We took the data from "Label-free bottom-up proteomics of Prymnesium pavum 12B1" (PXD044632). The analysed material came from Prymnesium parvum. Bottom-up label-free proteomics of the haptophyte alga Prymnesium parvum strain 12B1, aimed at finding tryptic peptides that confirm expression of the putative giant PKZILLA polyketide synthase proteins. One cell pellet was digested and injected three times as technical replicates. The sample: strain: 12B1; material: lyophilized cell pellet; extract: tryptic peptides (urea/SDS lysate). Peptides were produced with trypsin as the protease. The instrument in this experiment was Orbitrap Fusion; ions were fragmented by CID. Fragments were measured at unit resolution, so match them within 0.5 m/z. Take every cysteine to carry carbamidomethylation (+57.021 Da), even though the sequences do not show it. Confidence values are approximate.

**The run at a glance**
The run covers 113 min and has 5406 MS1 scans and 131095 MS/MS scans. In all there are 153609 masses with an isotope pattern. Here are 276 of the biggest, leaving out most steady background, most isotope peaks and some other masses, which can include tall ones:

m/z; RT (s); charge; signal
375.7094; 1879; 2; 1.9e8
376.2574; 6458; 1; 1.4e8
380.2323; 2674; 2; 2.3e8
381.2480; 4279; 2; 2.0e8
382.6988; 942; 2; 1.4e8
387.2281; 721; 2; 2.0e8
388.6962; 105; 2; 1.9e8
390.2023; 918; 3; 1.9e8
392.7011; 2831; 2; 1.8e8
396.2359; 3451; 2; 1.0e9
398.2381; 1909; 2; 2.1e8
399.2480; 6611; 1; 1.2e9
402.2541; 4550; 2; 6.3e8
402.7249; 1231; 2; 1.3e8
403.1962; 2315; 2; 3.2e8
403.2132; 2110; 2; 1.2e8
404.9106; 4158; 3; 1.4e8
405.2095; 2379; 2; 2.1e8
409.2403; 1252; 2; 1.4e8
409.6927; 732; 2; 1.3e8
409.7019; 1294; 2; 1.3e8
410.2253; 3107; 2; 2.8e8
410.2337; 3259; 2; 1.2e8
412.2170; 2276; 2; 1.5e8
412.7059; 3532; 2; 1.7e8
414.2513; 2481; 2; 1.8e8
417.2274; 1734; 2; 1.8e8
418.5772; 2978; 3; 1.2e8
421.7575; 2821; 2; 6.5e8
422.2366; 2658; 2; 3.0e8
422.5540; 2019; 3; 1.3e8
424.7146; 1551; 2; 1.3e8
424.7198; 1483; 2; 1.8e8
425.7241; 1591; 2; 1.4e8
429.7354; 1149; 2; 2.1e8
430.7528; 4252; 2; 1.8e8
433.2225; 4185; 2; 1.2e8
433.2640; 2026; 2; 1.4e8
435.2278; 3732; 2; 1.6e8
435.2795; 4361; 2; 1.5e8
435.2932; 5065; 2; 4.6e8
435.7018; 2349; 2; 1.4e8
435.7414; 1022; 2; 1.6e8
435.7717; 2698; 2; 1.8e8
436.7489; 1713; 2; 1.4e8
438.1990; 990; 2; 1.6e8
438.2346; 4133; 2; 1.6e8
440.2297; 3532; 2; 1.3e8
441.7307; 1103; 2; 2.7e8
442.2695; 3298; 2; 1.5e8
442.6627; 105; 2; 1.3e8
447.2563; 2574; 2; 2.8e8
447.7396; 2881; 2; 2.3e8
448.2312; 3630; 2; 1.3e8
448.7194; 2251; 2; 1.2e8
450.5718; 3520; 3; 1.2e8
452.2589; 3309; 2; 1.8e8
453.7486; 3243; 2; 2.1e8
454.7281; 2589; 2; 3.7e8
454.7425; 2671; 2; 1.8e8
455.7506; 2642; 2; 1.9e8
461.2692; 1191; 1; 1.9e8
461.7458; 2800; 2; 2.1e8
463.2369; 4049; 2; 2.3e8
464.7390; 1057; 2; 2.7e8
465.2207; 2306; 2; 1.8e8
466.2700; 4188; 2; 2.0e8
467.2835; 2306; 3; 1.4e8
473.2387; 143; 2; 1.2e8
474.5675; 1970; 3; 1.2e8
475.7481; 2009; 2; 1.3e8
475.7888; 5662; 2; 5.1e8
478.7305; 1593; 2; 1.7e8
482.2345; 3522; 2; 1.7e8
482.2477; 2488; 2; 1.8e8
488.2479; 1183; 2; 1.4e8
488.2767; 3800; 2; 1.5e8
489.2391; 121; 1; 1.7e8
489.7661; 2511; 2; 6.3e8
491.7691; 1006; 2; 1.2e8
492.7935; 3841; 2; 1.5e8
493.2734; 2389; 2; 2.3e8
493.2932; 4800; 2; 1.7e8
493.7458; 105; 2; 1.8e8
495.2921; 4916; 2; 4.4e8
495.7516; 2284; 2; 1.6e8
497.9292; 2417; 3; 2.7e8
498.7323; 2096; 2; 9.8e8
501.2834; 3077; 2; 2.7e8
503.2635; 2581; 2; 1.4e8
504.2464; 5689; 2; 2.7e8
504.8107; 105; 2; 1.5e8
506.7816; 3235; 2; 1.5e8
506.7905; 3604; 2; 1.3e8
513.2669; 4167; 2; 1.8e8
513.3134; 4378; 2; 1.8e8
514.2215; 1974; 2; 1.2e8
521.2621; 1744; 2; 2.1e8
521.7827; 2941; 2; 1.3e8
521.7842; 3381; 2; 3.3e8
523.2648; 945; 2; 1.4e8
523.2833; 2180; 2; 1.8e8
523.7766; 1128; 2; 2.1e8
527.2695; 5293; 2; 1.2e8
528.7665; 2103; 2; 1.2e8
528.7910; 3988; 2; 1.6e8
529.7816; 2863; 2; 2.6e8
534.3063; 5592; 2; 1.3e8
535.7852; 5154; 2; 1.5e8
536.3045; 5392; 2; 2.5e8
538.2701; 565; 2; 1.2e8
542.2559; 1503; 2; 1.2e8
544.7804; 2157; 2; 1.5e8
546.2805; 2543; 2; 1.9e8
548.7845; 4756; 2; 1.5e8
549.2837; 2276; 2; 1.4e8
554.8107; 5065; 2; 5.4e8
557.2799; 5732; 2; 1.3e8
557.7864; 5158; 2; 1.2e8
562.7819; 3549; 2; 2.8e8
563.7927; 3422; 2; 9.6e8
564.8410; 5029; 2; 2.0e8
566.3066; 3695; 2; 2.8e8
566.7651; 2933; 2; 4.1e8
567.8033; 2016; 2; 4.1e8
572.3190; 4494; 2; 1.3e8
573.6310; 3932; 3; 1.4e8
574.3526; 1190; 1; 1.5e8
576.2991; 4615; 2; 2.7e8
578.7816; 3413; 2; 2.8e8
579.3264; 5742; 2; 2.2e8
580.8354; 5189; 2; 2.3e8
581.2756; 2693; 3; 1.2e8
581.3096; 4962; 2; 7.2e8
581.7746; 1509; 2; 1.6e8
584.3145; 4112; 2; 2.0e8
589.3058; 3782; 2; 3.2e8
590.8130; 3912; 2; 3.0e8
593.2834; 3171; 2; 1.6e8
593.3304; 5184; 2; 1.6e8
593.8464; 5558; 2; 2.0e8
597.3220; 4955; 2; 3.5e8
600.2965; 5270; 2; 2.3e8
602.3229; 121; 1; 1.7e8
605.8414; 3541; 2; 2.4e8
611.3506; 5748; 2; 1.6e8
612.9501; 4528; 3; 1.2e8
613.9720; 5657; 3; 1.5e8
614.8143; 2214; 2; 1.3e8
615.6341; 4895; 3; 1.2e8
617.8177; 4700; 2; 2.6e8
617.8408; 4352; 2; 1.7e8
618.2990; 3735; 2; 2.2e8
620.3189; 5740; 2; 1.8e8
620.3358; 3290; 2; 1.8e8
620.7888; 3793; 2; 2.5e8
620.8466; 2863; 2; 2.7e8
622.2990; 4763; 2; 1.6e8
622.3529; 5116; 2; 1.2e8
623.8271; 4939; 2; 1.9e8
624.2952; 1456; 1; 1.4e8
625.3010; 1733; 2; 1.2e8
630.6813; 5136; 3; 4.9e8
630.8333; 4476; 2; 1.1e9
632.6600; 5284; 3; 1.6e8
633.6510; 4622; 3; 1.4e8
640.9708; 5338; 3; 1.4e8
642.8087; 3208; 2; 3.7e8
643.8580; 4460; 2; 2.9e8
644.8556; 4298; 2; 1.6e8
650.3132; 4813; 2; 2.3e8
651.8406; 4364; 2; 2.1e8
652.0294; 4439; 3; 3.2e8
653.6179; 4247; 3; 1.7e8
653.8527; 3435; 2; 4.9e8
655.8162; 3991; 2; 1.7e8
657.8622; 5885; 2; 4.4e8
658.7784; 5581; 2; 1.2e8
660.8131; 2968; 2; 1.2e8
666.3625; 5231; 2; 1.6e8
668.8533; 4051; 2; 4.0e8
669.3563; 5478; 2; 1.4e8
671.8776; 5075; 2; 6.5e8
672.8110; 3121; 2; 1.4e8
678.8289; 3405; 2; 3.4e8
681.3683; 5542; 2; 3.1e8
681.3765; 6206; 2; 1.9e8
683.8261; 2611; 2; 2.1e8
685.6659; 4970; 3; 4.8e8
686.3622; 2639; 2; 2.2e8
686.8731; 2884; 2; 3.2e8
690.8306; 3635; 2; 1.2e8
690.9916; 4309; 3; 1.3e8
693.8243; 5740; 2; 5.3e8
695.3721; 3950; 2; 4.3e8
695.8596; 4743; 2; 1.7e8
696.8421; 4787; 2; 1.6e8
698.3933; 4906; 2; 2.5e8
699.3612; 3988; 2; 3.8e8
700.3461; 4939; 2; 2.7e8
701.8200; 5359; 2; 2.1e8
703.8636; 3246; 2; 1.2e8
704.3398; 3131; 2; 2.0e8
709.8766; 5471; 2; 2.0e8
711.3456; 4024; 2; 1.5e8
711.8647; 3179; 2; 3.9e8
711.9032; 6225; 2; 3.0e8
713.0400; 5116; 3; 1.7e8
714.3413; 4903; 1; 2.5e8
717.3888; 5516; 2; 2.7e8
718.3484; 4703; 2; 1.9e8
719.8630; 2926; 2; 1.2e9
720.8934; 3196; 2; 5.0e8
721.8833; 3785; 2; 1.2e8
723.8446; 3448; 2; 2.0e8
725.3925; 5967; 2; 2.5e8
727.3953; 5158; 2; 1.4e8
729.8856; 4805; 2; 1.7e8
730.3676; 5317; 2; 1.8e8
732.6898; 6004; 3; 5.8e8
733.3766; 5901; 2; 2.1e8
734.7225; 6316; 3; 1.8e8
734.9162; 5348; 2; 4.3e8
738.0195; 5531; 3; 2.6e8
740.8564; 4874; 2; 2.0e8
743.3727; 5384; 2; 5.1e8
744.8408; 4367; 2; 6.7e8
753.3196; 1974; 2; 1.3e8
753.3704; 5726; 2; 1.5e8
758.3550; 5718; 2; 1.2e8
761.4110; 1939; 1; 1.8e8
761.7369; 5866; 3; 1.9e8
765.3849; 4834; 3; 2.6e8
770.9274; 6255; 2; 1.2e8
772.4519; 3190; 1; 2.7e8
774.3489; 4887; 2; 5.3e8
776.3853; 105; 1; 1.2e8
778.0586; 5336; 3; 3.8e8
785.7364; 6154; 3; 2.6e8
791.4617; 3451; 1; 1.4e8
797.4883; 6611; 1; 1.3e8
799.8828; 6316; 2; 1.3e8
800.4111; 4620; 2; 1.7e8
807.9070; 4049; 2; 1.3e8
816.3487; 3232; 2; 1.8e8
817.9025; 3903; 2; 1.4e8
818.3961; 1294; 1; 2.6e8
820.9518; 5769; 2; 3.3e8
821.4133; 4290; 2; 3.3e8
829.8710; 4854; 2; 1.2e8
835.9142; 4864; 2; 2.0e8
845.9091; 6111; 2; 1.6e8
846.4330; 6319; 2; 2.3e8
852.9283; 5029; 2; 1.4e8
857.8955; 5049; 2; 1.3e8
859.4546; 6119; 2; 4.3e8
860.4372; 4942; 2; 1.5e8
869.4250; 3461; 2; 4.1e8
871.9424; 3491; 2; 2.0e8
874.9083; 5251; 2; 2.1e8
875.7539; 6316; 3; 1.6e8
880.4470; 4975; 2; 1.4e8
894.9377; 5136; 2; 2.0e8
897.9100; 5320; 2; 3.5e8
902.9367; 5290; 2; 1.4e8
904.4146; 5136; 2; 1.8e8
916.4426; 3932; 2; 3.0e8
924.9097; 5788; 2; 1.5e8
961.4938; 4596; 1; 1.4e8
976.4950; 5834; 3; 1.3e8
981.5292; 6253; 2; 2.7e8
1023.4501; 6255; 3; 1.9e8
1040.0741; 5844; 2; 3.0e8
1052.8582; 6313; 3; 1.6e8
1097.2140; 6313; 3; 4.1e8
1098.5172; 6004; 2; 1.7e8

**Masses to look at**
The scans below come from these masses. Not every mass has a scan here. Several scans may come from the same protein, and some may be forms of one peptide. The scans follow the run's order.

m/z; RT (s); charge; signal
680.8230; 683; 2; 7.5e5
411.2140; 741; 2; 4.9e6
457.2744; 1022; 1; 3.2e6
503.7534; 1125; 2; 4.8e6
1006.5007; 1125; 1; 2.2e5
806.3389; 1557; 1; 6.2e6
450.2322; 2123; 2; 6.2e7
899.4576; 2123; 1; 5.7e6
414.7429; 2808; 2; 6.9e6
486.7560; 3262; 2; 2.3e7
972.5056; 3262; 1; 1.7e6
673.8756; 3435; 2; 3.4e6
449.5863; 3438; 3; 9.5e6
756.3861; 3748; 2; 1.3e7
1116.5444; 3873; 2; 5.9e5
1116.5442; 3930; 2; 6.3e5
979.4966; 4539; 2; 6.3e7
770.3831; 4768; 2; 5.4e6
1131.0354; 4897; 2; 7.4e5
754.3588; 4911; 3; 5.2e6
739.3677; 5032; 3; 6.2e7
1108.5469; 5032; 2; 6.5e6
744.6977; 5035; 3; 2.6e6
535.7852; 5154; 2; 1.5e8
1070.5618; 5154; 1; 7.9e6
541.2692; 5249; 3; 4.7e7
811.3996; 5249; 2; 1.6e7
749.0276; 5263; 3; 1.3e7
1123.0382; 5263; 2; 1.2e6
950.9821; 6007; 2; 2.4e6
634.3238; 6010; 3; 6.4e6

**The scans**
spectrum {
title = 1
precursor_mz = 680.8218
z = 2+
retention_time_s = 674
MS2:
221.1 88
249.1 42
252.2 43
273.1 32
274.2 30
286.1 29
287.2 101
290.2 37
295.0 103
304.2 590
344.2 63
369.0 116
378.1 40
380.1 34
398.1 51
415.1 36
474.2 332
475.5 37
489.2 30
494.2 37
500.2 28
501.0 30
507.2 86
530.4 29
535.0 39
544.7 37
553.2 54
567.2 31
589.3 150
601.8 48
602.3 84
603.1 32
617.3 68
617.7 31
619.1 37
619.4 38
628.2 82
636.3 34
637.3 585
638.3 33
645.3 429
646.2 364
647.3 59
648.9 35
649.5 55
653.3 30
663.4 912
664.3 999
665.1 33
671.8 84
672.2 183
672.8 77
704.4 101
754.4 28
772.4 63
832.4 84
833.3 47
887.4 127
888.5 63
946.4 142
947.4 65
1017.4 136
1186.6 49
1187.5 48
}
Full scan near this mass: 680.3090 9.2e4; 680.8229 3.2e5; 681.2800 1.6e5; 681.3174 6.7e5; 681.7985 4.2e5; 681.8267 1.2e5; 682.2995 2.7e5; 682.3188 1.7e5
Peak identities:
  290.2 y2 +DR
  474.2 y4 +AI
  589.3 y5 +D
  704.4 y6 +D
  832.4 y7 +K
  946.4 y8 +N
  1017.4 y9 +A
  544.7 y10++ +A
  602.3 y11++ +N
  645.3 y12++ +S
  344.2 b4
  415.1 b5 +A
  772.4 b8 +NKD
  887.4 b9 +D
  1186.6 b12 +AID
  398.1 b5-NH3
  754.4 b8-H2O
  671.8 precursor-H2O++
  833.3 y7 M+1
  888.5 b9 M+1
  947.4 y8 M+1
Plausible peptides:
1) ASNAANKDDAIDR (confidence 99%)
Source protein: Plasma membrane ATPase (AB1Y20_014485, A0AB34IDV0)

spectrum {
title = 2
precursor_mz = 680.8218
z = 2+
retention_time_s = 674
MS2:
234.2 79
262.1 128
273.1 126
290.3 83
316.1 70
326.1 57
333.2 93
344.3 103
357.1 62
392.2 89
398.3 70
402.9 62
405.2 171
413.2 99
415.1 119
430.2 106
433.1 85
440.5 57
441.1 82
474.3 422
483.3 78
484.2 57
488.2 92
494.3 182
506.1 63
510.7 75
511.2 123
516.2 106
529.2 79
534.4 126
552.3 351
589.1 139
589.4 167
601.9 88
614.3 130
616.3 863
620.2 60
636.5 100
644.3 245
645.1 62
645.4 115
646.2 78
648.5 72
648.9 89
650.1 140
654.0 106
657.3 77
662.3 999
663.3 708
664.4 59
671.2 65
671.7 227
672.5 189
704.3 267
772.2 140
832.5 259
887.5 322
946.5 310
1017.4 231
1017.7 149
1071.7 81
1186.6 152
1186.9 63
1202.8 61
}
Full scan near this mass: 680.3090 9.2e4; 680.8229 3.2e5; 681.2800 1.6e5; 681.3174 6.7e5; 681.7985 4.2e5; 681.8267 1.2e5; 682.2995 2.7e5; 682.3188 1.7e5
The same precursor as scan 1 and at about the same time. The peaks in common include scan 1's y2, y4, y5, y6, y7, y8, y9 and y11++.
Peak identities:
  290.3 y2 +DR
  474.3 y4 +AI
  589.4 y5 +D
  704.3 y6 +D
  832.5 y7 +K
  946.5 y8 +N
  1017.4 y9 +A
  601.9 y11++ +NA
  273.1 b3 +ASN
  344.3 b4 +A
  415.1 b5 +A
  529.2 b6 +N
  657.3 b7 +K
  772.2 b8 +D
  887.5 b9 +D
  1071.7 b11 +AI
  1186.6 b12 +D
  326.1 b4-H2O
  398.3 b5-NH3
  511.2 b6-H2O
  316.1 a4
  671.7 precursor-H2O++
Plausible peptides:
1) ASNAANKDDAIDR (confidence 99%)
Source protein: Plasma membrane ATPase (AB1Y20_014485, A0AB34IDV0)

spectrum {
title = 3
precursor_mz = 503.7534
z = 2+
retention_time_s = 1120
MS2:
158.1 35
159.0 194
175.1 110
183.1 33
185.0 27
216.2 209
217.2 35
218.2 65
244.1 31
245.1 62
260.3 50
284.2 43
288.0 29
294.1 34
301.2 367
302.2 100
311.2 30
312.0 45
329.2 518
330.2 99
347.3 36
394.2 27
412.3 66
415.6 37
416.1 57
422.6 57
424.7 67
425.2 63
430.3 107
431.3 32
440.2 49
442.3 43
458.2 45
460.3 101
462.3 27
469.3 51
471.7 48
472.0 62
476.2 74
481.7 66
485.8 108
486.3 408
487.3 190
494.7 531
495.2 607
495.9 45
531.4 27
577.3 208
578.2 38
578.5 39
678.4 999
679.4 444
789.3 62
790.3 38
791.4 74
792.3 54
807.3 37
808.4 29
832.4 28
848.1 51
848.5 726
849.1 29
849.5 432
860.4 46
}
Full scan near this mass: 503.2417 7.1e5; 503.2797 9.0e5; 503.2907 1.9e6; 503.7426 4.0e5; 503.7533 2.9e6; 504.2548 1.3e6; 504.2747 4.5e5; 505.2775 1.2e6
Peak identities:
  218.2 y2 +AK
  347.3 y3 +E
  476.2 y4 +E
  577.3 y5 +T
  678.4 y6 +T
  791.4 y7 +L
  848.5 y8 +G
  460.3 y9++ +A
  159.0 b2 +SA
  216.2 b3 +G
  329.2 b4 +L
  430.3 b5 +T
  531.4 b6 +T
  789.3 b8 +EE
  860.4 b9 +A
  311.2 b4-H2O
  412.3 b5-H2O
  301.2 a4
  495.2 precursor-H2O++
  431.3 b5 M+1
  578.2 y5 M+1
  679.4 y6 M+1
  790.3 b8 M+1
Plausible peptides:
1) SAGLTTEEAK (confidence 99%)
Source protein: Plasma membrane ATPase (AB1Y20_014485, A0AB34IDV0)

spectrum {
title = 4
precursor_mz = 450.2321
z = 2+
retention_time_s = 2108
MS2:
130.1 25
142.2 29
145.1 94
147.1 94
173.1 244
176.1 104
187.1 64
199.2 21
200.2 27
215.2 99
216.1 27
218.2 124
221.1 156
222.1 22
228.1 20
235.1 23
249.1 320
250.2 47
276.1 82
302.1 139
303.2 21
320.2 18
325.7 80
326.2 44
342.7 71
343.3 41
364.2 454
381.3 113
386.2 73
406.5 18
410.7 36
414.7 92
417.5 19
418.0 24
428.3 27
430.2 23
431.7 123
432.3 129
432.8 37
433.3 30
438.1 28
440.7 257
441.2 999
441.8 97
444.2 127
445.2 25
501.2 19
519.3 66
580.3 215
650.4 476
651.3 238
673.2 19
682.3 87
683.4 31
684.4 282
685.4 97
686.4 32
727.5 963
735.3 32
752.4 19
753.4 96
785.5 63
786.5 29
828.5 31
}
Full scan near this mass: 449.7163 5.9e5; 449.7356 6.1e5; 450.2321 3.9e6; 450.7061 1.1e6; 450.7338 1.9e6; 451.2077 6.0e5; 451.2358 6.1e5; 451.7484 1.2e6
Peak identities:
  147.1 y1 +K
  218.2 y2 +A
  381.3 y3 +Y
  580.3 y5 +QA
  727.5 y6 +F
  828.5 y7 +T
  414.7 y7++
  173.1 b2 +AT
  519.3 b5 +FQA
  682.3 b6 +Y
  753.4 b7 +A
  130.1 y1-NH3
  200.2 y2-H2O
  302.1 b3-H2O
  430.2 b4-H2O
  735.3 b7-H2O
  145.1 a2
  364.2 y6++ or y3-NH3
  441.2 precursor-H2O++
  683.4 b6 M+1
Plausible peptides:
1) ATFQAYAK (confidence 99%)
Source protein: Plasma membrane ATPase (AB1Y20_014485, A0AB34IDV0)

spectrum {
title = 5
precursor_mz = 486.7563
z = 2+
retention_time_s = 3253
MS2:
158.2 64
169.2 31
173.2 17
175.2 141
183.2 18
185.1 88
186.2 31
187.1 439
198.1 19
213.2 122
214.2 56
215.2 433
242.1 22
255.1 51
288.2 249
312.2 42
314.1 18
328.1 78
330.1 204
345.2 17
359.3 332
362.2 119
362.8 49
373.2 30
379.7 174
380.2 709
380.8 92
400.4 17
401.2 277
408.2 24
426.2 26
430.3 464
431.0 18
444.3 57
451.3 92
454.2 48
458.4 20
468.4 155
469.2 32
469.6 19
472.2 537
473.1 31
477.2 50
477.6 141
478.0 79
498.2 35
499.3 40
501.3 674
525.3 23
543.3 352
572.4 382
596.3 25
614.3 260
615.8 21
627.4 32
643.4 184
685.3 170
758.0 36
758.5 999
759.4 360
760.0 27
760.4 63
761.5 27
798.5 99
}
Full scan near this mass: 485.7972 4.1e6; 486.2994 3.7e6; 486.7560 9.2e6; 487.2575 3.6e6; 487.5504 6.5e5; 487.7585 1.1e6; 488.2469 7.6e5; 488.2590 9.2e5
Peak identities:
  175.2 y1 +R
  288.2 y2 +L
  359.3 y3 +A
  430.3 y4 +A
  501.3 y5 +A
  572.4 y6 +A
  643.4 y7 +A
  758.5 y8 +D
  379.7 y8++
  215.2 b2 +DV
  330.1 b3 +D
  401.2 b4 +A
  472.2 b5 +A
  543.3 b6 +A
  614.3 b7 +A
  685.3 b8 +A
  798.5 b9 +L
  158.2 y1-NH3
  312.2 b3-H2O
  454.2 b5-H2O
  525.3 b6-H2O
  596.3 b7-H2O
  187.1 a2
  373.2 a4
  477.6 precursor-H2O++
  473.1 b5 M+1
  759.4 y8 M+1
Plausible peptides:
1) DVDAAAAALR (confidence 99%)
Source protein: Plasma membrane ATPase (AB1Y20_014485, A0AB34IDV0)

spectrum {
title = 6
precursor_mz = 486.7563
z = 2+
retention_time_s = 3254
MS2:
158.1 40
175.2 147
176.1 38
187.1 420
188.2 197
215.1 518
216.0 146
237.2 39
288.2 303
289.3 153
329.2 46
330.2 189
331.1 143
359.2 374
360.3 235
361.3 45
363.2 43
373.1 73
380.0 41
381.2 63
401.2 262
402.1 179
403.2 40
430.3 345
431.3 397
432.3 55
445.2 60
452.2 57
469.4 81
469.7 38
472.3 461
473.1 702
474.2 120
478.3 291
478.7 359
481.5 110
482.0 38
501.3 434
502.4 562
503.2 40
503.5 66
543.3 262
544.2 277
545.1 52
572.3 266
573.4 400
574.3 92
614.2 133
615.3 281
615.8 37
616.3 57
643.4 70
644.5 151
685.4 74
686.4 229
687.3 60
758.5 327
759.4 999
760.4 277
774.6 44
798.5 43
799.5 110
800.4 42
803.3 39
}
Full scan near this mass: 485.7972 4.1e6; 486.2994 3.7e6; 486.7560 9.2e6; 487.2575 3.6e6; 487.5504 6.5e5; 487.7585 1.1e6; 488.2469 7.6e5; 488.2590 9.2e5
Same precursor as scan 5 and at about the same time. Shared peaks include that scan's y1, y2, y3, y4, y5, y6, y7 and y8.
Peak identities:
  175.2 y1 +R
  288.2 y2 +L
  359.2 y3 +A
  430.3 y4 +A
  501.3 y5 +A
  572.3 y6 +A
  643.4 y7 +A
  758.5 y8 +D
  215.1 b2 +DV
  330.2 b3 +D
  401.2 b4 +A
  472.3 b5 +A
  543.3 b6 +A
  614.2 b7 +A
  685.4 b8 +A
  798.5 b9 +L
  158.1 y1-NH3
  187.1 a2
  373.1 a4
Plausible peptides:
1) DVDAAAAALR (confidence 99%)
Source protein: Plasma membrane ATPase (AB1Y20_014485, A0AB34IDV0)

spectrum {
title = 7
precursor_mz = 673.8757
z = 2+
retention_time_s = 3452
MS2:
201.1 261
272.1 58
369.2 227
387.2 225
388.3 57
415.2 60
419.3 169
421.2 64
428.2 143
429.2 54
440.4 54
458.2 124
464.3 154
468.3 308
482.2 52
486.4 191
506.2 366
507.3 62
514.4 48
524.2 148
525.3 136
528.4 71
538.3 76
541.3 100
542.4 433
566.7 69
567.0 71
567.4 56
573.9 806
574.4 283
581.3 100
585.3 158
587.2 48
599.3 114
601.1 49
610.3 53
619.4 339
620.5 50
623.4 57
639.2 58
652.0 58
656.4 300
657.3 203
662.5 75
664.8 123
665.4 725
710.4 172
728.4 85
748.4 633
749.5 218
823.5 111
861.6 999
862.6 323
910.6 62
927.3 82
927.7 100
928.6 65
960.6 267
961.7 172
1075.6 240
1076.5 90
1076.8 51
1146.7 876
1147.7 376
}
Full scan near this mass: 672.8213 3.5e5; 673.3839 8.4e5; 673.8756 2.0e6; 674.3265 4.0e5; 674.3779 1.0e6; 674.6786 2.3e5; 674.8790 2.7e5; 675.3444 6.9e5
Peak identities:
  419.3 y4
  506.2 y5 +S
  619.4 y6 +I
  748.4 y7 +E
  861.6 y8 +I
  960.6 y9 +V
  1075.6 y10 +D
  538.3 y10++
  1146.7 y11 +A
  573.9 y11++
  623.4 y12++ +V
  201.1 b2 +TV
  272.1 b3 +A
  387.2 b4 +D
  486.4 b5 +V
  599.3 b6 +I
  728.4 b7 +E
  369.2 b4-H2O
  468.3 b5-H2O
  581.3 b6-H2O
  710.4 b7-H2O
  823.5 b8-H2O
  910.6 b9-H2O
  458.2 a5
  664.8 precursor-H2O++
  388.3 b4 M+1
  507.3 y5 M+1
  620.5 y6 M+1
  749.5 y7 M+1
  862.6 y8 M+1
  961.7 y9 M+1
  1076.5 y10 M+1
  1147.7 y11 M+1
Plausible peptides:
1) TVADVIEISSGKK (confidence 99%)
Source protein: Plasma membrane ATPase (AB1Y20_014485, A0AB34IDV0)

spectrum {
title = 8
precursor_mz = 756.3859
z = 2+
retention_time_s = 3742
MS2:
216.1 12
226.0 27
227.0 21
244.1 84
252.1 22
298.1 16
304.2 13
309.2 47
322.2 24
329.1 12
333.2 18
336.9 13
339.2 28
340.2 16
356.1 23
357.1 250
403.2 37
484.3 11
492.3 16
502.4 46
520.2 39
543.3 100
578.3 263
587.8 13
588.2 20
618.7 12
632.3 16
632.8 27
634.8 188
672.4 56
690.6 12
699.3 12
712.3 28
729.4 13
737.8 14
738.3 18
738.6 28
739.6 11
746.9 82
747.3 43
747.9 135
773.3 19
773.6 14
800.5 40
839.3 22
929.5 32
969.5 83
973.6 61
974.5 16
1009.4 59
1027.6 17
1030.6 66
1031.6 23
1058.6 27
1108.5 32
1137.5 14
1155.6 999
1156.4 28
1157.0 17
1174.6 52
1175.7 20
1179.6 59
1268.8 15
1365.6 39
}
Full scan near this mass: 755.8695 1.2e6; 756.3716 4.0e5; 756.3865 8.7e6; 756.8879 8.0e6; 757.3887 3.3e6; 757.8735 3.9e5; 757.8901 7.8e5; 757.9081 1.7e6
Peak identities:
  333.2 y2 +WK
  543.3 y4 +PL
  672.4 y5 +E
  800.5 y6 +K
  929.5 y7 +E
  1058.6 y8 +E
  1155.6 y9 +P
  578.3 y9++
  634.8 y10++ +I
  244.1 b2 +NE
  357.1 b3 +I
  712.3 b6 +PEE
  969.5 b8 +KE
  1179.6 b10 +PL
  1365.6 b11 +W
  226.0 b2-H2O
  339.2 b3-H2O
  747.3 precursor-H2O++
Plausible peptides:
1) NEIPEEKEPLWK (confidence 99%)
Source protein: Plasma membrane ATPase (AB1Y20_014485, A0AB34IDV0)

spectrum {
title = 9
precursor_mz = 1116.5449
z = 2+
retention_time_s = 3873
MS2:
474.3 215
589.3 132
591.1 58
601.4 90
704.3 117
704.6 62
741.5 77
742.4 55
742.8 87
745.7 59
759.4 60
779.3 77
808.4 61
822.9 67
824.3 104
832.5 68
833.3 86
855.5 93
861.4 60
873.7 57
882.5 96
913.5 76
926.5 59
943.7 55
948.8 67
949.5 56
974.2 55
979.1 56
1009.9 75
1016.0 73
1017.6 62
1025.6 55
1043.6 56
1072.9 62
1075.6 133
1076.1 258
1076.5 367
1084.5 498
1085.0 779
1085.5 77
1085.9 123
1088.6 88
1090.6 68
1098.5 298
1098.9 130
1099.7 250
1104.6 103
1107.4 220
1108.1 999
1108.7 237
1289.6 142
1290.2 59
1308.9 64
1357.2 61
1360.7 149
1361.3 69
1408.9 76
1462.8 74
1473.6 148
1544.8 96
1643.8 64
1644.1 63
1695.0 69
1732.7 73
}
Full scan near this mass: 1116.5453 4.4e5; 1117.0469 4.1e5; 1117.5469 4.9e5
Relative to scan 1, this peptide measures about 871.45 Da heavier. Recurring here: that scan's y4, y5, y6, y7 and y9. Moved by the same mass: that scan's b8 to 1643.8 (b16 here).
Peak identities:
  474.3 y4
  589.3 y5 +D
  704.3 y6 +D
  832.5 y7 +K
  1017.6 y9 +AN
  1088.6 y10 +A
  1289.6 y12 +SN
  1360.7 y13 +A
  1473.6 y14 +L
  1544.8 y15 +A
  808.4 y16++ +A
  759.4 b7
  1643.8 b16
  855.5 b8-NH3
  926.5 b9-NH3
  1107.4 precursor-H2O++
Plausible peptides:
1) QVLEM(+15.99)AALASNAANKDDAIDR (confidence 99%)
Source protein: Plasma membrane ATPase (AB1Y20_014485, A0AB34IDV0)

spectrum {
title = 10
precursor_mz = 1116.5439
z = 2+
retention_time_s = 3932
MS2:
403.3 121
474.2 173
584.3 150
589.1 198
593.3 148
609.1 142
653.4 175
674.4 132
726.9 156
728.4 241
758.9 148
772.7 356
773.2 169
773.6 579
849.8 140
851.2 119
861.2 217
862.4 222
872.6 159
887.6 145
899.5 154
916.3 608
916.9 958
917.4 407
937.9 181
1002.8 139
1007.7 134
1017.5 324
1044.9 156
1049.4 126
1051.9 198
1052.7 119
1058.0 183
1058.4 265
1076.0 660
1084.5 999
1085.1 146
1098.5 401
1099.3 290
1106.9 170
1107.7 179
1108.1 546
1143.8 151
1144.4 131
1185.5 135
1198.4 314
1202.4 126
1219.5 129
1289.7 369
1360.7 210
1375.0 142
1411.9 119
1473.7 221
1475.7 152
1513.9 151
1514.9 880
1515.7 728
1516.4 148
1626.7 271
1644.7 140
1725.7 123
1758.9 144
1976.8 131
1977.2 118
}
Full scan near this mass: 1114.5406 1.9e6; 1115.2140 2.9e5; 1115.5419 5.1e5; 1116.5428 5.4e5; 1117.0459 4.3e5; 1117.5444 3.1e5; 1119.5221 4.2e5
The same precursor as scan 9. Shared peaks include scan 9's y4, y5, y9, y12, y13 and y14.
Peak identities:
  403.3 y3 +IDR
  474.2 y4 +A
  589.1 y5 +D
  1017.5 y9
  1202.4 y11 +NA
  1289.7 y12 +S
  1360.7 y13 +A
  1473.7 y14 +L
  772.7 y15++ +A
  872.6 b8
  1144.4 b11 +ASN
  1758.9 b17
  1185.5 y11-NH3
  1626.7 b16-NH3
  1107.7 precursor-H2O++
Plausible peptides:
1) QVLEM(+15.99)AALASNAANKDDAIDR (confidence 99%)
Source protein: Plasma membrane ATPase (AB1Y20_014485, A0AB34IDV0)

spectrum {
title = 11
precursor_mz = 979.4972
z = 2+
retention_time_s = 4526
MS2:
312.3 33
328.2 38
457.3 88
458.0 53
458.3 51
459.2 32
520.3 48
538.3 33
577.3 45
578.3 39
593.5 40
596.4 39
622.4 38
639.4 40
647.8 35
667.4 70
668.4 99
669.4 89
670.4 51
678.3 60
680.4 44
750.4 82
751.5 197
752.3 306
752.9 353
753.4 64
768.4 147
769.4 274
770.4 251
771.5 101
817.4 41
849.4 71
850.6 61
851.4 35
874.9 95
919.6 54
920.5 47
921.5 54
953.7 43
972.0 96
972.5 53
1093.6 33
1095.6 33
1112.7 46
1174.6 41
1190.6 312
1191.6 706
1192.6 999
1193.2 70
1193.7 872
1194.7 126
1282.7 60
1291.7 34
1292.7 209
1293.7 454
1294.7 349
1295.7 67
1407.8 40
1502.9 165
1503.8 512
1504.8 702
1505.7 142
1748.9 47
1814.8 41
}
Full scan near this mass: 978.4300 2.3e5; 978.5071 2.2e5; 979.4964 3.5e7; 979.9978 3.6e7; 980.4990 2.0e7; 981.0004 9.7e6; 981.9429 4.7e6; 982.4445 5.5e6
Peak identities:
  577.3 y5
  678.3 y6 +T
  919.6 y9 +AGL
  1093.6 y11 +SS
  1190.6 y12 +P
  1291.7 y13 +T
  328.2 b3 +LVD
  457.3 b4 +E
  667.4 b6 +PI
  768.4 b7 +T
  750.4 b7-H2O
  639.4 a6
  751.5 y15++ or b7-NH3
Plausible peptides:
1) LVDEPITPSSAGLTTEEAK (confidence 90%)
Source protein: Plasma membrane ATPase (AB1Y20_014485, A0AB34IDV0)

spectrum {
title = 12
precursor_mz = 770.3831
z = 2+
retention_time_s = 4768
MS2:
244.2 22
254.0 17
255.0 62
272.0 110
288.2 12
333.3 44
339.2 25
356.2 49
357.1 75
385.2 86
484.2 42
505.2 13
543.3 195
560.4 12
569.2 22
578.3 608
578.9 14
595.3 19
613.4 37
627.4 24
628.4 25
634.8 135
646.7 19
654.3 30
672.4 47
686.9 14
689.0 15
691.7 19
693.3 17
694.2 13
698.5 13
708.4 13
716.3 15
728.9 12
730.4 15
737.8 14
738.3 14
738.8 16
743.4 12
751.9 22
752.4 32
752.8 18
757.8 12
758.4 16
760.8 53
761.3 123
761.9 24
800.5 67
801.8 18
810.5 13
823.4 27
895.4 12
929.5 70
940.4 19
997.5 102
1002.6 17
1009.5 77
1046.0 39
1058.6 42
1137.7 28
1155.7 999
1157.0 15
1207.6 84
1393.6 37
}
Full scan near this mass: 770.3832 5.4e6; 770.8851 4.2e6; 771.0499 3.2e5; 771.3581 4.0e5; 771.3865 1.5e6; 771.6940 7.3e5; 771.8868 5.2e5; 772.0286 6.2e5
Compared with scan 8, this peptide measures about 27.99 Da heavier. The peaks in common include that scan's y4, y5, y6, y7, y8, y9, y9++ and y10++. Moved by the same mass: that scan's b2 to 272.0, b3 to 385.2, b8 to 997.5, b10 to 1207.6, b11 to 1393.6.
Peak identities:
  333.3 y2 +WK
  543.3 y4 +PL
  672.4 y5 +E
  800.5 y6 +K
  929.5 y7 +E
  1058.6 y8 +E
  1155.7 y9 +P
  578.3 y9++
  634.8 y10++ +I
  272.0 b2 +(+27.99)-NE
  385.2 b3 +I
  997.5 b8
  1207.6 b10 +PL
  1393.6 b11 +W
  654.3 y5-H2O
  1137.7 y9-H2O
  255.0 b2-NH3
  244.2 a2
  357.1 a3
  761.3 precursor-H2O++
Plausible peptides:
1) (+27.99)-NEIPEEKEPLWK (confidence 80%)
Source protein: Plasma membrane ATPase (AB1Y20_014485, A0AB34IDV0), if the peptide is right

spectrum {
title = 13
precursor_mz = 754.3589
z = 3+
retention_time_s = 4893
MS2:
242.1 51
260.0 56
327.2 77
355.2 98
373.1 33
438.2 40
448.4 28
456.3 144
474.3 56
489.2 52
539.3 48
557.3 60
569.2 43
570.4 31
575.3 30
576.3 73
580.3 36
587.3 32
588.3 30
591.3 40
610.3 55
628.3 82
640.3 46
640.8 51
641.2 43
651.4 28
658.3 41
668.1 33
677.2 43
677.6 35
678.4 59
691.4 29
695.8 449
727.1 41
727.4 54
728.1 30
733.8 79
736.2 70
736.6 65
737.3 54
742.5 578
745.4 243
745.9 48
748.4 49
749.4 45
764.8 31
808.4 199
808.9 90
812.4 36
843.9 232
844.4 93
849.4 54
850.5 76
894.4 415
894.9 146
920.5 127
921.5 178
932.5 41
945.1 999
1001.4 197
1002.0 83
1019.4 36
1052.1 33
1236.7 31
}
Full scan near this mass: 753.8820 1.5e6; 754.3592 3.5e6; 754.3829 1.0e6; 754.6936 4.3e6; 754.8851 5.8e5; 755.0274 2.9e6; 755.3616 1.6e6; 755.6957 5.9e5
Peak identities:
  580.3 y5
  651.4 y6 +A
  591.3 y10++
  640.8 y11++ +V
  764.8 y13++ +M(+15.99)T
  808.4 y14++ +S
  843.9 y15++ +A
  894.4 y16++ +T
  945.1 y17++ +T
  1052.1 y19++ +TL
  260.0 b3 +TGT
  373.1 b4 +L
  474.3 b5 +T
  575.3 b6 +T
  695.8 y19-H2O+++
  242.1 b3-H2O
  355.2 b4-H2O
  456.3 b5-H2O
  628.3 b7-H2O
Plausible peptides:
1) TGTLTTASM(+15.99)TVYHETAATFNK (confidence 99%)
Source protein: Plasma membrane ATPase (AB1Y20_014485, A0AB34IDV0)

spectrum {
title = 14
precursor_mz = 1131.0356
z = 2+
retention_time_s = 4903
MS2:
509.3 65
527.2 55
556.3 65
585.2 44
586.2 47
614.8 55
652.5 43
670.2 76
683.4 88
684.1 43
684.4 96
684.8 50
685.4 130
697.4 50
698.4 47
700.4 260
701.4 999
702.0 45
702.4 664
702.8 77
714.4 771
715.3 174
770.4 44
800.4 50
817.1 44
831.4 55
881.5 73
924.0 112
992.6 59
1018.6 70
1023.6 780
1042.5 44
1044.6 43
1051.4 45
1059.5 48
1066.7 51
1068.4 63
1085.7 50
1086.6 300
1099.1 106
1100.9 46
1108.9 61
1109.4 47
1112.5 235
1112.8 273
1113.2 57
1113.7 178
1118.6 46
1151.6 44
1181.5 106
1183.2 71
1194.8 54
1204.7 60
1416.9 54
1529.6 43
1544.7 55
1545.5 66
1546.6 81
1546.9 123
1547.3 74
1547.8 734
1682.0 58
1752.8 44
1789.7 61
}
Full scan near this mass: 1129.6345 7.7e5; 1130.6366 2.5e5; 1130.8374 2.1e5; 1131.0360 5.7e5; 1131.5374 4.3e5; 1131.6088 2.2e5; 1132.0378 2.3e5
Peak identities:
  509.3 y4
  881.5 y8
  1018.6 y9 +H
  1181.5 y10 +Y
  1682.0 b16
  1752.8 b17 +A
Plausible peptides:
1) TGTLTTASM(+15.99)TVYHETAATFNK (confidence 90%)
Source protein: Plasma membrane ATPase (AB1Y20_014485, A0AB34IDV0)

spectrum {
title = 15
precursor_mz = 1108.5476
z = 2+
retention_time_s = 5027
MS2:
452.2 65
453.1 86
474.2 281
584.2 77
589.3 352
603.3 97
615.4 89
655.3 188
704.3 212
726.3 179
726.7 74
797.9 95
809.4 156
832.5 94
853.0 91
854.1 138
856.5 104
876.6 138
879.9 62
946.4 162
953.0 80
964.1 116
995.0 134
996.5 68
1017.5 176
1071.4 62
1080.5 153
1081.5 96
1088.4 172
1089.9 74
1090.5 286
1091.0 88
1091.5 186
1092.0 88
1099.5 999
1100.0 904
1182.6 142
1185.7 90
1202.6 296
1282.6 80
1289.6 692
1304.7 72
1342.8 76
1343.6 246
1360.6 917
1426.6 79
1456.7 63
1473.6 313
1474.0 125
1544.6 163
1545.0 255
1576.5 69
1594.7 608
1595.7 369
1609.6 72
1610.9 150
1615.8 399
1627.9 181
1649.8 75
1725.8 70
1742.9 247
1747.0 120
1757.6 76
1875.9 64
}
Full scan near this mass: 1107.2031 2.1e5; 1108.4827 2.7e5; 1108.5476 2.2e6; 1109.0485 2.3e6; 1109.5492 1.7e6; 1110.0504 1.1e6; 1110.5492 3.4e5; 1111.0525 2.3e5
Compared with scan 10, the neutral mass is about 15.99 Da lighter. The peaks in common include scan 10's y4, y5, y9, y11, y12, y13 and y14. Shifted by that mass: scan 10's b8 to 856.5, b17 to 1742.9.
Peak identities:
  474.2 y4
  589.3 y5 +D
  704.3 y6 +D
  832.5 y7 +K
  946.4 y8 +N
  1017.5 y9 +A
  1088.4 y10 +A
  1202.6 y11 +N
  1289.6 y12 +S
  1360.6 y13 +A
  1473.6 y14 +L
  1615.8 y16 +AA
  1747.0 y17 +M
  1875.9 y18 +E
  995.0 y19++ +L
  856.5 b8
  1627.9 b16
  1742.9 b17 +D
  964.1 b19++ +AI
  1071.4 y10-NH3
  1342.8 y13-H2O
  1343.6 y13-NH3
  1456.7 y14-NH3
  452.2 b4-H2O
  453.1 b4-NH3
  584.2 b5-NH3
  655.3 b6-NH3
  726.3 b7-NH3
  996.5 b10-H2O
  1182.6 b12-NH3
  1725.8 b17-NH3
  1099.5 precursor-H2O++
Plausible peptides:
1) QVLEMAALASNAANKDDAIDR (confidence 99%)
Source protein: Plasma membrane ATPase (AB1Y20_014485, A0AB34IDV0)

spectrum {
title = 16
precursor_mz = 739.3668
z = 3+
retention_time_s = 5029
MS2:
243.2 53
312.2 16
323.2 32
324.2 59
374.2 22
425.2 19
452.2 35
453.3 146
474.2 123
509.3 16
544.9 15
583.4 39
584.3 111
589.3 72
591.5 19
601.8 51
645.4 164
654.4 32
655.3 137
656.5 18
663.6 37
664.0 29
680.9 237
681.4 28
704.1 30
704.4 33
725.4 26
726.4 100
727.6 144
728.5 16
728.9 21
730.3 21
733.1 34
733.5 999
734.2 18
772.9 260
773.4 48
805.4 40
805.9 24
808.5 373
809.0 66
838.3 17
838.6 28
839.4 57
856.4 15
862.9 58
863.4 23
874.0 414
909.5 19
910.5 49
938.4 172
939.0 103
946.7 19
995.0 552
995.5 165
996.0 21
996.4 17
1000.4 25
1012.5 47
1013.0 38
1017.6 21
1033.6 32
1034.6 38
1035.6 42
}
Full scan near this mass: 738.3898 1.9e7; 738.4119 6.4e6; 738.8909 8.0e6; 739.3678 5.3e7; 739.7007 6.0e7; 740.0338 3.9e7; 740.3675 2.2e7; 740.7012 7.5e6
Same neutral mass as scan 15, in a different charge state and at about the same time. The peaks in common include scan 15's y4, y5, y6, y9 and y19++.
Peak identities:
  474.2 y4
  589.3 y5 +D
  704.4 y6 +D
  1017.6 y9 +ANK
  601.8 y11++ +NA
  645.4 y12++ +S
  680.9 y13++ +A
  772.9 y15++ +AL
  808.5 y16++ +A
  874.0 y17++ +M
  938.4 y18++ +E
  995.0 y19++ +L
  1000.4 y9-NH3
  323.2 b3-H2O
  324.2 b3-NH3
  452.2 b4-H2O
  453.3 b4-NH3
  584.3 b5-NH3
  654.4 b6-H2O
  655.3 b6-NH3
  725.4 b7-H2O
  726.4 b7-NH3
  839.4 b8-NH3
  910.5 b9-NH3
  733.5 precursor-H2O+++
  656.5 b6-NH3 M+1
Plausible peptides:
1) QVLEMAALASNAANKDDAIDR (confidence 99%)
Source protein: Plasma membrane ATPase (AB1Y20_014485, A0AB34IDV0)

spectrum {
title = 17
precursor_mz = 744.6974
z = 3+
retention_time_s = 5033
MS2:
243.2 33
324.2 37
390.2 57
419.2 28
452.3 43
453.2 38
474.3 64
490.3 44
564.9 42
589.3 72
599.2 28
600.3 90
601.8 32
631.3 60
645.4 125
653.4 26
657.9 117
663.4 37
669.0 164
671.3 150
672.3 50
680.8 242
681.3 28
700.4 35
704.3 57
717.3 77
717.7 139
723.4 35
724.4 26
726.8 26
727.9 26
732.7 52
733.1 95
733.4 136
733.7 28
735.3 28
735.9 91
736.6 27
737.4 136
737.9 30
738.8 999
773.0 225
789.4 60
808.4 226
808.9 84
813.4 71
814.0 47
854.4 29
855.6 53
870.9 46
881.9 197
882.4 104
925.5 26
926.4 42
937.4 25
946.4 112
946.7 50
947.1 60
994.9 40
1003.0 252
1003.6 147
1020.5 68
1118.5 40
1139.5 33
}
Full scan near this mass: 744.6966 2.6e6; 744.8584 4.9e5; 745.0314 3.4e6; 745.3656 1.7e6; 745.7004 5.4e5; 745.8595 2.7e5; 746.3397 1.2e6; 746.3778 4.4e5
The same neutral mass as scan 10, at another charge, but 18 min later. Recurring here: that scan's y4, y5 and y15++.
Peak identities:
  474.3 y4
  589.3 y5 +D
  704.3 y6 +D
  946.4 y8 +NK
  601.8 y11++ +NAA
  645.4 y12++ +S
  680.8 y13++ +A
  737.4 y14++ +L
  773.0 y15++ +A
  808.4 y16++ +A
  881.9 y17++ +M(+15.99)
  1003.0 y19++ +LE
  669.0 y19+++
  324.2 b3-NH3
  452.3 b4-H2O
  600.3 b5-NH3
  671.3 b6-NH3
  854.4 b8-H2O
  925.5 b9-H2O
  738.8 precursor-H2O+++
  672.3 b6-NH3 M+1
Plausible peptides:
1) QVLEM(+15.99)AALASNAANKDDAIDR (confidence 99%)
Source protein: Plasma membrane ATPase (AB1Y20_014485, A0AB34IDV0)

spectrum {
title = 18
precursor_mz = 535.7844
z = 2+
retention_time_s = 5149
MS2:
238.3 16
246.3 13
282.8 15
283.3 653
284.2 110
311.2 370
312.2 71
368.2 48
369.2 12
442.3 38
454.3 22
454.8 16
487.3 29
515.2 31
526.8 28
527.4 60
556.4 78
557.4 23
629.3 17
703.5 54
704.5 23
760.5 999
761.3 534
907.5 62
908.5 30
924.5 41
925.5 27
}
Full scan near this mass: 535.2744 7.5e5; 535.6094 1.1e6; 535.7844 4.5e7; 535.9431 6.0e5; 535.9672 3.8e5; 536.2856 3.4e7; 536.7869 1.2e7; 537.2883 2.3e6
Peak identities:
  246.3 y2 +VK
  442.3 y4 +PV
  556.4 y5 +N
  703.5 y6 +F
  760.5 y7 +G
  454.3 y8++ +F
  311.2 b2 +YF
  368.2 b3 +G
  515.2 b4 +F
  629.3 b5 +N
  924.5 b8 +PVV
  283.3 a2
  487.3 a4
  526.8 precursor-H2O++
  369.2 b3 M+1
  557.4 y5 M+1
  704.5 y6 M+1
  761.3 y7 M+1
  925.5 b8 M+1
Plausible peptides:
1) YFGFNPVVK (confidence 99%)
Source protein: Plasma membrane ATPase (AB1Y20_014485, A0AB34IDV0)

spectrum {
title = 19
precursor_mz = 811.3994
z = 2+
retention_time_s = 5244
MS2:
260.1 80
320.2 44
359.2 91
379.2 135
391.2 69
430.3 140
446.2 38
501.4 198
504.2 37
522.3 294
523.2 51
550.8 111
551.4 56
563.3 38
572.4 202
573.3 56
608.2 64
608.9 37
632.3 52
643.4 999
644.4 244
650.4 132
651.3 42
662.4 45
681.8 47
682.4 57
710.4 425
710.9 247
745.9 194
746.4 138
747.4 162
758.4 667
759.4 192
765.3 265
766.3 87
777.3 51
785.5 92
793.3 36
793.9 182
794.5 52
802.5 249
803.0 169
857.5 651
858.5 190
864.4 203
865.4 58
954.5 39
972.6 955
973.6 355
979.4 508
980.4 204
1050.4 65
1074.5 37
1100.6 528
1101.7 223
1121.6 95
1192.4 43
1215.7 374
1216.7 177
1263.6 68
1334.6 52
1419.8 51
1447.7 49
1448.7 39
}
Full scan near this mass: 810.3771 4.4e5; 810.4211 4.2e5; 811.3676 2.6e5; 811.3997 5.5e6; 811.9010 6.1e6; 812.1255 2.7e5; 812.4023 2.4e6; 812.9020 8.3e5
Compared with scan 5, this peptide measures about 649.29 Da heavier. Shared peaks include scan 5's y3, y4, y5, y6, y7 and y8. Shifted by that mass: scan 5's b2 to 864.4 (b8 here), b3 to 979.4 (b9 here), b4 to 1050.4 (b10 here), b5 to 1121.6 (b11 here), b6 to 1192.4 (b12 here).
Peak identities:
  359.2 y3 +ALR
  430.3 y4 +A
  501.4 y5 +A
  572.4 y6 +A
  643.4 y7 +A
  758.4 y8 +D
  857.5 y9 +V
  972.6 y10 +D
  1100.6 y11 +K
  550.8 y11++
  1215.7 y12 +D
  681.8 y13++ +F
  710.4 y14++ +G
  745.9 y15++ +A
  260.1 b3 +MAG
  522.3 b5 +FD
  650.4 b6 +K
  765.3 b7 +D
  864.4 b8 +V
  979.4 b9 +D
  1050.4 b10 +A
  1121.6 b11 +A
  1192.4 b12 +A
  1263.6 b13 +A
  1334.6 b14 +A
  1447.7 b15 +L
  954.5 y10-H2O
  504.2 b5-H2O
  632.3 b6-H2O
  747.4 b7-H2O
  379.2 a4
  802.5 precursor-H2O++
  523.2 b5 M+1
  573.3 y6 M+1
  644.4 y7 M+1
  651.3 b6 M+1
  759.4 y8 M+1
  766.3 b7 M+1
  858.5 y9 M+1
  865.4 b8 M+1
  973.6 y10 M+1
  980.4 b9 M+1
  1101.7 y11 M+1
  1216.7 y12 M+1
  1448.7 b15 M+1
Plausible peptides:
1) MAGFDKDVDAAAAALR (confidence 99%)
Source protein: Plasma membrane ATPase (AB1Y20_014485, A0AB34IDV0)

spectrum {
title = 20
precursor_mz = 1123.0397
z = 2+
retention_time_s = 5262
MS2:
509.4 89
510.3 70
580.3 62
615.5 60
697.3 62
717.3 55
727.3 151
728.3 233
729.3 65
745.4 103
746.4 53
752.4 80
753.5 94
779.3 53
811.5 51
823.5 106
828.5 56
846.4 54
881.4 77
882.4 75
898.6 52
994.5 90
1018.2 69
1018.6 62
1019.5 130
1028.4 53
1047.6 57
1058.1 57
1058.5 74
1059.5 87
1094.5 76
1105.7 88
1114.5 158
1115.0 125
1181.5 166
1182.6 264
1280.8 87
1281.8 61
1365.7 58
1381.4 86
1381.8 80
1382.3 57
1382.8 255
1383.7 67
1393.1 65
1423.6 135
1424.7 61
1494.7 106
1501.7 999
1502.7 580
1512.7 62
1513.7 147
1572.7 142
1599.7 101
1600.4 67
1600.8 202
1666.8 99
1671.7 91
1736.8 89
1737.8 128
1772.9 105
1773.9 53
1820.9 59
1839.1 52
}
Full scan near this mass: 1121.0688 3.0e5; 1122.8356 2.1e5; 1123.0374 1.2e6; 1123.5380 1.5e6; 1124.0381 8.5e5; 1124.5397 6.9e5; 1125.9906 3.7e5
Against scan 14, the neutral mass is about 15.99 Da lighter. Shared peaks include scan 14's y4, y8, y9 and y10. Shifted by that mass: scan 14's b17 to 1736.8.
Peak identities:
  509.4 y4
  580.3 y5 +A
  752.4 y7 +TA
  881.4 y8 +E
  1018.6 y9 +H
  1181.5 y10 +Y
  1280.8 y11 +V
  1381.4 y12 +T
  1512.7 y13 +M
  1599.7 y14 +S
  1736.8 b17
  1494.7 y13-H2O
  846.4 b9-H2O
  1115.0 precursor-NH3++
  1281.8 y11 M+1
Plausible peptides:
1) TGTLTTASMTVYHETAATFNK (confidence 90%)
Source protein: Plasma membrane ATPase (AB1Y20_014485, A0AB34IDV0)

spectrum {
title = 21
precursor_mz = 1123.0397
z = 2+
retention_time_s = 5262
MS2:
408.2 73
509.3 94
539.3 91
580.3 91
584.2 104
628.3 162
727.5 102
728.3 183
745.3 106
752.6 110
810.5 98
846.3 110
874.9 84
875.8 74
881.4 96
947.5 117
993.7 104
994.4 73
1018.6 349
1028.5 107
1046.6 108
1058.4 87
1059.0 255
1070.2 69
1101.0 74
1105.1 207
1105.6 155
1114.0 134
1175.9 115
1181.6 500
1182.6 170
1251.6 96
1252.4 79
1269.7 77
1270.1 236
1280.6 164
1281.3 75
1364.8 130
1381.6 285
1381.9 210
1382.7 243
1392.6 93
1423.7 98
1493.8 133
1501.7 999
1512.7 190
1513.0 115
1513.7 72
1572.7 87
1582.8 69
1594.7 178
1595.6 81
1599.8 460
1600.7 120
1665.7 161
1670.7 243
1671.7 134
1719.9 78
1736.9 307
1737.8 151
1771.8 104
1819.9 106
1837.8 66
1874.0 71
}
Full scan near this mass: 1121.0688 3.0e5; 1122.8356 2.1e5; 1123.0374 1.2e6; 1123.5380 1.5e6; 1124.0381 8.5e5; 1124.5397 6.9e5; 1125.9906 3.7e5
The same precursor as scan 20 and at about the same time. Shared peaks include that scan's y7, y8, y9, y10, y11, y12, y13 and y14.
Peak identities:
  408.2 y3 +FNK
  509.3 y4 +T
  580.3 y5 +A
  752.6 y7 +TA
  881.4 y8 +E
  1018.6 y9 +H
  1181.6 y10 +Y
  1280.6 y11 +V
  1381.6 y12 +T
  1512.7 y13 +M
  1599.8 y14 +S
  1670.7 y15 +A
  1771.8 y16 +T
  993.7 y18++ +LT
  1364.8 b13
  1493.8 b14 +E
  1594.7 b15 +T
  1665.7 b16 +A
  1736.9 b17 +A
  1837.8 b18 +T
  1582.8 y14-NH3
  628.3 b7-H2O
  846.3 b9-H2O
  947.5 b10-H2O
  1046.6 b11-H2O
  1719.9 b17-NH3
  1819.9 b18-H2O
  1114.0 precursor-H2O++
  1182.6 y10 M+1
  1595.6 b15 M+1
  1600.7 y14 M+1
  1671.7 y15 M+1
  1737.8 b17 M+1
Plausible peptides:
1) TGTLTTASMTVYHETAATFNK (confidence 99%)
Source protein: Plasma membrane ATPase (AB1Y20_014485, A0AB34IDV0)

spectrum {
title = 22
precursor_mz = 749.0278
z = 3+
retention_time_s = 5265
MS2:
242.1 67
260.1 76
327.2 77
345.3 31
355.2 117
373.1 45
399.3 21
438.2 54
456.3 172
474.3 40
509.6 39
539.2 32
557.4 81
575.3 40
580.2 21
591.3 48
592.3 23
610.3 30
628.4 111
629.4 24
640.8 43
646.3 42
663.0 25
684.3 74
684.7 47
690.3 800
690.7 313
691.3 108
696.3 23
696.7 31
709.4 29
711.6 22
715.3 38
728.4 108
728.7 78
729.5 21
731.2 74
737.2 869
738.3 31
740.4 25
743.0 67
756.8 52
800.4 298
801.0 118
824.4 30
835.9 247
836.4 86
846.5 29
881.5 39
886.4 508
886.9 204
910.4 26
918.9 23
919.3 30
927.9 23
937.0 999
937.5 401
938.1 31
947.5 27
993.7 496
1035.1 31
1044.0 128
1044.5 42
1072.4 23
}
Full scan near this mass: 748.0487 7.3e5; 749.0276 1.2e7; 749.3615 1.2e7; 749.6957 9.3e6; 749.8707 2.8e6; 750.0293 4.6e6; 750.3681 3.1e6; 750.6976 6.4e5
Same neutral mass as scan 21, at another charge and at about the same time. Shared peaks include that scan's y5, y8 and y18++.
Peak identities:
  580.2 y5
  881.5 y8 +ETA
  640.8 y11++ +VYH
  756.8 y13++ +MT
  800.4 y14++ +S
  835.9 y15++ +A
  886.4 y16++ +T
  937.0 y17++ +T
  993.7 y18++ +L
  1044.0 y19++ +T
  260.1 b3 +TGT
  373.1 b4 +L
  474.3 b5 +T
  575.3 b6 +T
  646.3 b7 +A
  242.1 b3-H2O
  355.2 b4-H2O
  456.3 b5-H2O
  557.4 b6-H2O
  628.4 b7-H2O
  846.5 b9-H2O
  629.4 b7-H2O M+1
Plausible peptides:
1) TGTLTTASMTVYHETAATFNK (confidence 99%)
Source protein: Plasma membrane ATPase (AB1Y20_014485, A0AB34IDV0)

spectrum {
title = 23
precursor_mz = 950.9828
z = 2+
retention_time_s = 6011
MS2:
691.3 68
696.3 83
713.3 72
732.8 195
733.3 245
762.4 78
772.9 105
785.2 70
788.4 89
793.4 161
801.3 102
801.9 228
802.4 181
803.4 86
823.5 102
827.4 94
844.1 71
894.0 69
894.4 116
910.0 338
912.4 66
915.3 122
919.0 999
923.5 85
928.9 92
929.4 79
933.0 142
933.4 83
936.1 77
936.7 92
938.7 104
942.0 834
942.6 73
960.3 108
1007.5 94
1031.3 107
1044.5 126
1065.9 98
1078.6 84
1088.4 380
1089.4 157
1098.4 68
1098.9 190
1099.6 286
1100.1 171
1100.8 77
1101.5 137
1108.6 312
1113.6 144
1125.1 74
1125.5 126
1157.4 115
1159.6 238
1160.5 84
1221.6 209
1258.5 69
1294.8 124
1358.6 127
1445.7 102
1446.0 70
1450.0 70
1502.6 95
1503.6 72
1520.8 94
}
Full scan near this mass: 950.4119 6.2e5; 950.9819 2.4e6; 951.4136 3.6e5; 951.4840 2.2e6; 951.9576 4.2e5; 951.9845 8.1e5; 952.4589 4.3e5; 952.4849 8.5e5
Peak identities:
  823.5 y7
  1007.5 y9 +AL
  1108.6 y10 +T
  1221.6 y11 +L
  1358.6 y12 +H
  1445.7 y13 +S
  772.9 y14++ +V
  793.4 b8
  894.4 b9 +T
  1078.6 b11 +AL
  1520.8 b15
  942.0 precursor-H2O++
Plausible peptides:
1) EGGIVSHLTALEEIASM(+15.99)K (confidence 99%)
Source protein: Plasma membrane ATPase (AB1Y20_014485, A0AB34IDV0)

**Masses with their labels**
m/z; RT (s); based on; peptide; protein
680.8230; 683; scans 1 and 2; ASNAANKDDAIDR; Plasma membrane ATPase (A0AB34IDV0)
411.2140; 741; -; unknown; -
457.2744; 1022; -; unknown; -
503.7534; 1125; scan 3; SAGLTTEEAK; Plasma membrane ATPase (A0AB34IDV0)
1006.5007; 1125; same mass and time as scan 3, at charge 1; SAGLTTEEAK; Plasma membrane ATPase (A0AB34IDV0)
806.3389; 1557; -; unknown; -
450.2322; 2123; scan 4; ATFQAYAK; Plasma membrane ATPase (A0AB34IDV0)
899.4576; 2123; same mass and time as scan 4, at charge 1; ATFQAYAK; Plasma membrane ATPase (A0AB34IDV0)
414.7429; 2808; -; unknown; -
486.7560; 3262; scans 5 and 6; DVDAAAAALR; Plasma membrane ATPase (A0AB34IDV0)
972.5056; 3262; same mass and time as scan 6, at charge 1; DVDAAAAALR; Plasma membrane ATPase (A0AB34IDV0)
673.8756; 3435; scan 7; TVADVIEISSGKK; Plasma membrane ATPase (A0AB34IDV0)
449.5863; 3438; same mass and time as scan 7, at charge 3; TVADVIEISSGKK; Plasma membrane ATPase (A0AB34IDV0)
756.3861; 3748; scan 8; NEIPEEKEPLWK; Plasma membrane ATPase (A0AB34IDV0)
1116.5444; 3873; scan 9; QVLEM(+15.99)AALASNAANKDDAIDR; Plasma membrane ATPase (A0AB34IDV0)
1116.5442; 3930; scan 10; QVLEM(+15.99)AALASNAANKDDAIDR; Plasma membrane ATPase (A0AB34IDV0)
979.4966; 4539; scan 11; LVDEPITPSSAGLTTEEAK; Plasma membrane ATPase (A0AB34IDV0)
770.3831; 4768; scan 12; (+27.99)-NEIPEEKEPLWK (uncertain); Plasma membrane ATPase (A0AB34IDV0), if the peptide is right
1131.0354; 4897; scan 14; TGTLTTASM(+15.99)TVYHETAATFNK; Plasma membrane ATPase (A0AB34IDV0)
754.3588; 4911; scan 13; TGTLTTASM(+15.99)TVYHETAATFNK; Plasma membrane ATPase (A0AB34IDV0)
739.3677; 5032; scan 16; QVLEMAALASNAANKDDAIDR; Plasma membrane ATPase (A0AB34IDV0)
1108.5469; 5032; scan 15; QVLEMAALASNAANKDDAIDR; Plasma membrane ATPase (A0AB34IDV0)
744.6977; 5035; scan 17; QVLEM(+15.99)AALASNAANKDDAIDR; Plasma membrane ATPase (A0AB34IDV0)
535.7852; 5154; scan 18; YFGFNPVVK; Plasma membrane ATPase (A0AB34IDV0)
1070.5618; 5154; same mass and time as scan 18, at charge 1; YFGFNPVVK; Plasma membrane ATPase (A0AB34IDV0)
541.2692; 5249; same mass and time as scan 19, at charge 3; MAGFDKDVDAAAAALR; Plasma membrane ATPase (A0AB34IDV0)
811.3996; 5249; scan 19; MAGFDKDVDAAAAALR; Plasma membrane ATPase (A0AB34IDV0)
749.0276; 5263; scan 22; TGTLTTASMTVYHETAATFNK; Plasma membrane ATPase (A0AB34IDV0)
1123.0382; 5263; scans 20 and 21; TGTLTTASMTVYHETAATFNK; Plasma membrane ATPase (A0AB34IDV0)
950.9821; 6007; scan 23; EGGIVSHLTALEEIASM(+15.99)K; Plasma membrane ATPase (A0AB34IDV0)
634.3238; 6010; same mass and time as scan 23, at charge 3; EGGIVSHLTALEEIASM(+15.99)K; Plasma membrane ATPase (A0AB34IDV0)

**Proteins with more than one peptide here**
- Scans 1, 2, 3, 4, 5, 6, 7, 8, 9, 10, 11, 13, 14, 15, 16, 17, 18, 19, 20, 21, 22 and 23: 12 peptides of Plasma membrane ATPase (AB1Y20_014485, A0AB34IDV0). These scans cover residues 7-25, 34-45, 297-314, 321-341, 346-390, 398-406 and 408-420 of its 885 residues. Scan 12 may belong here too.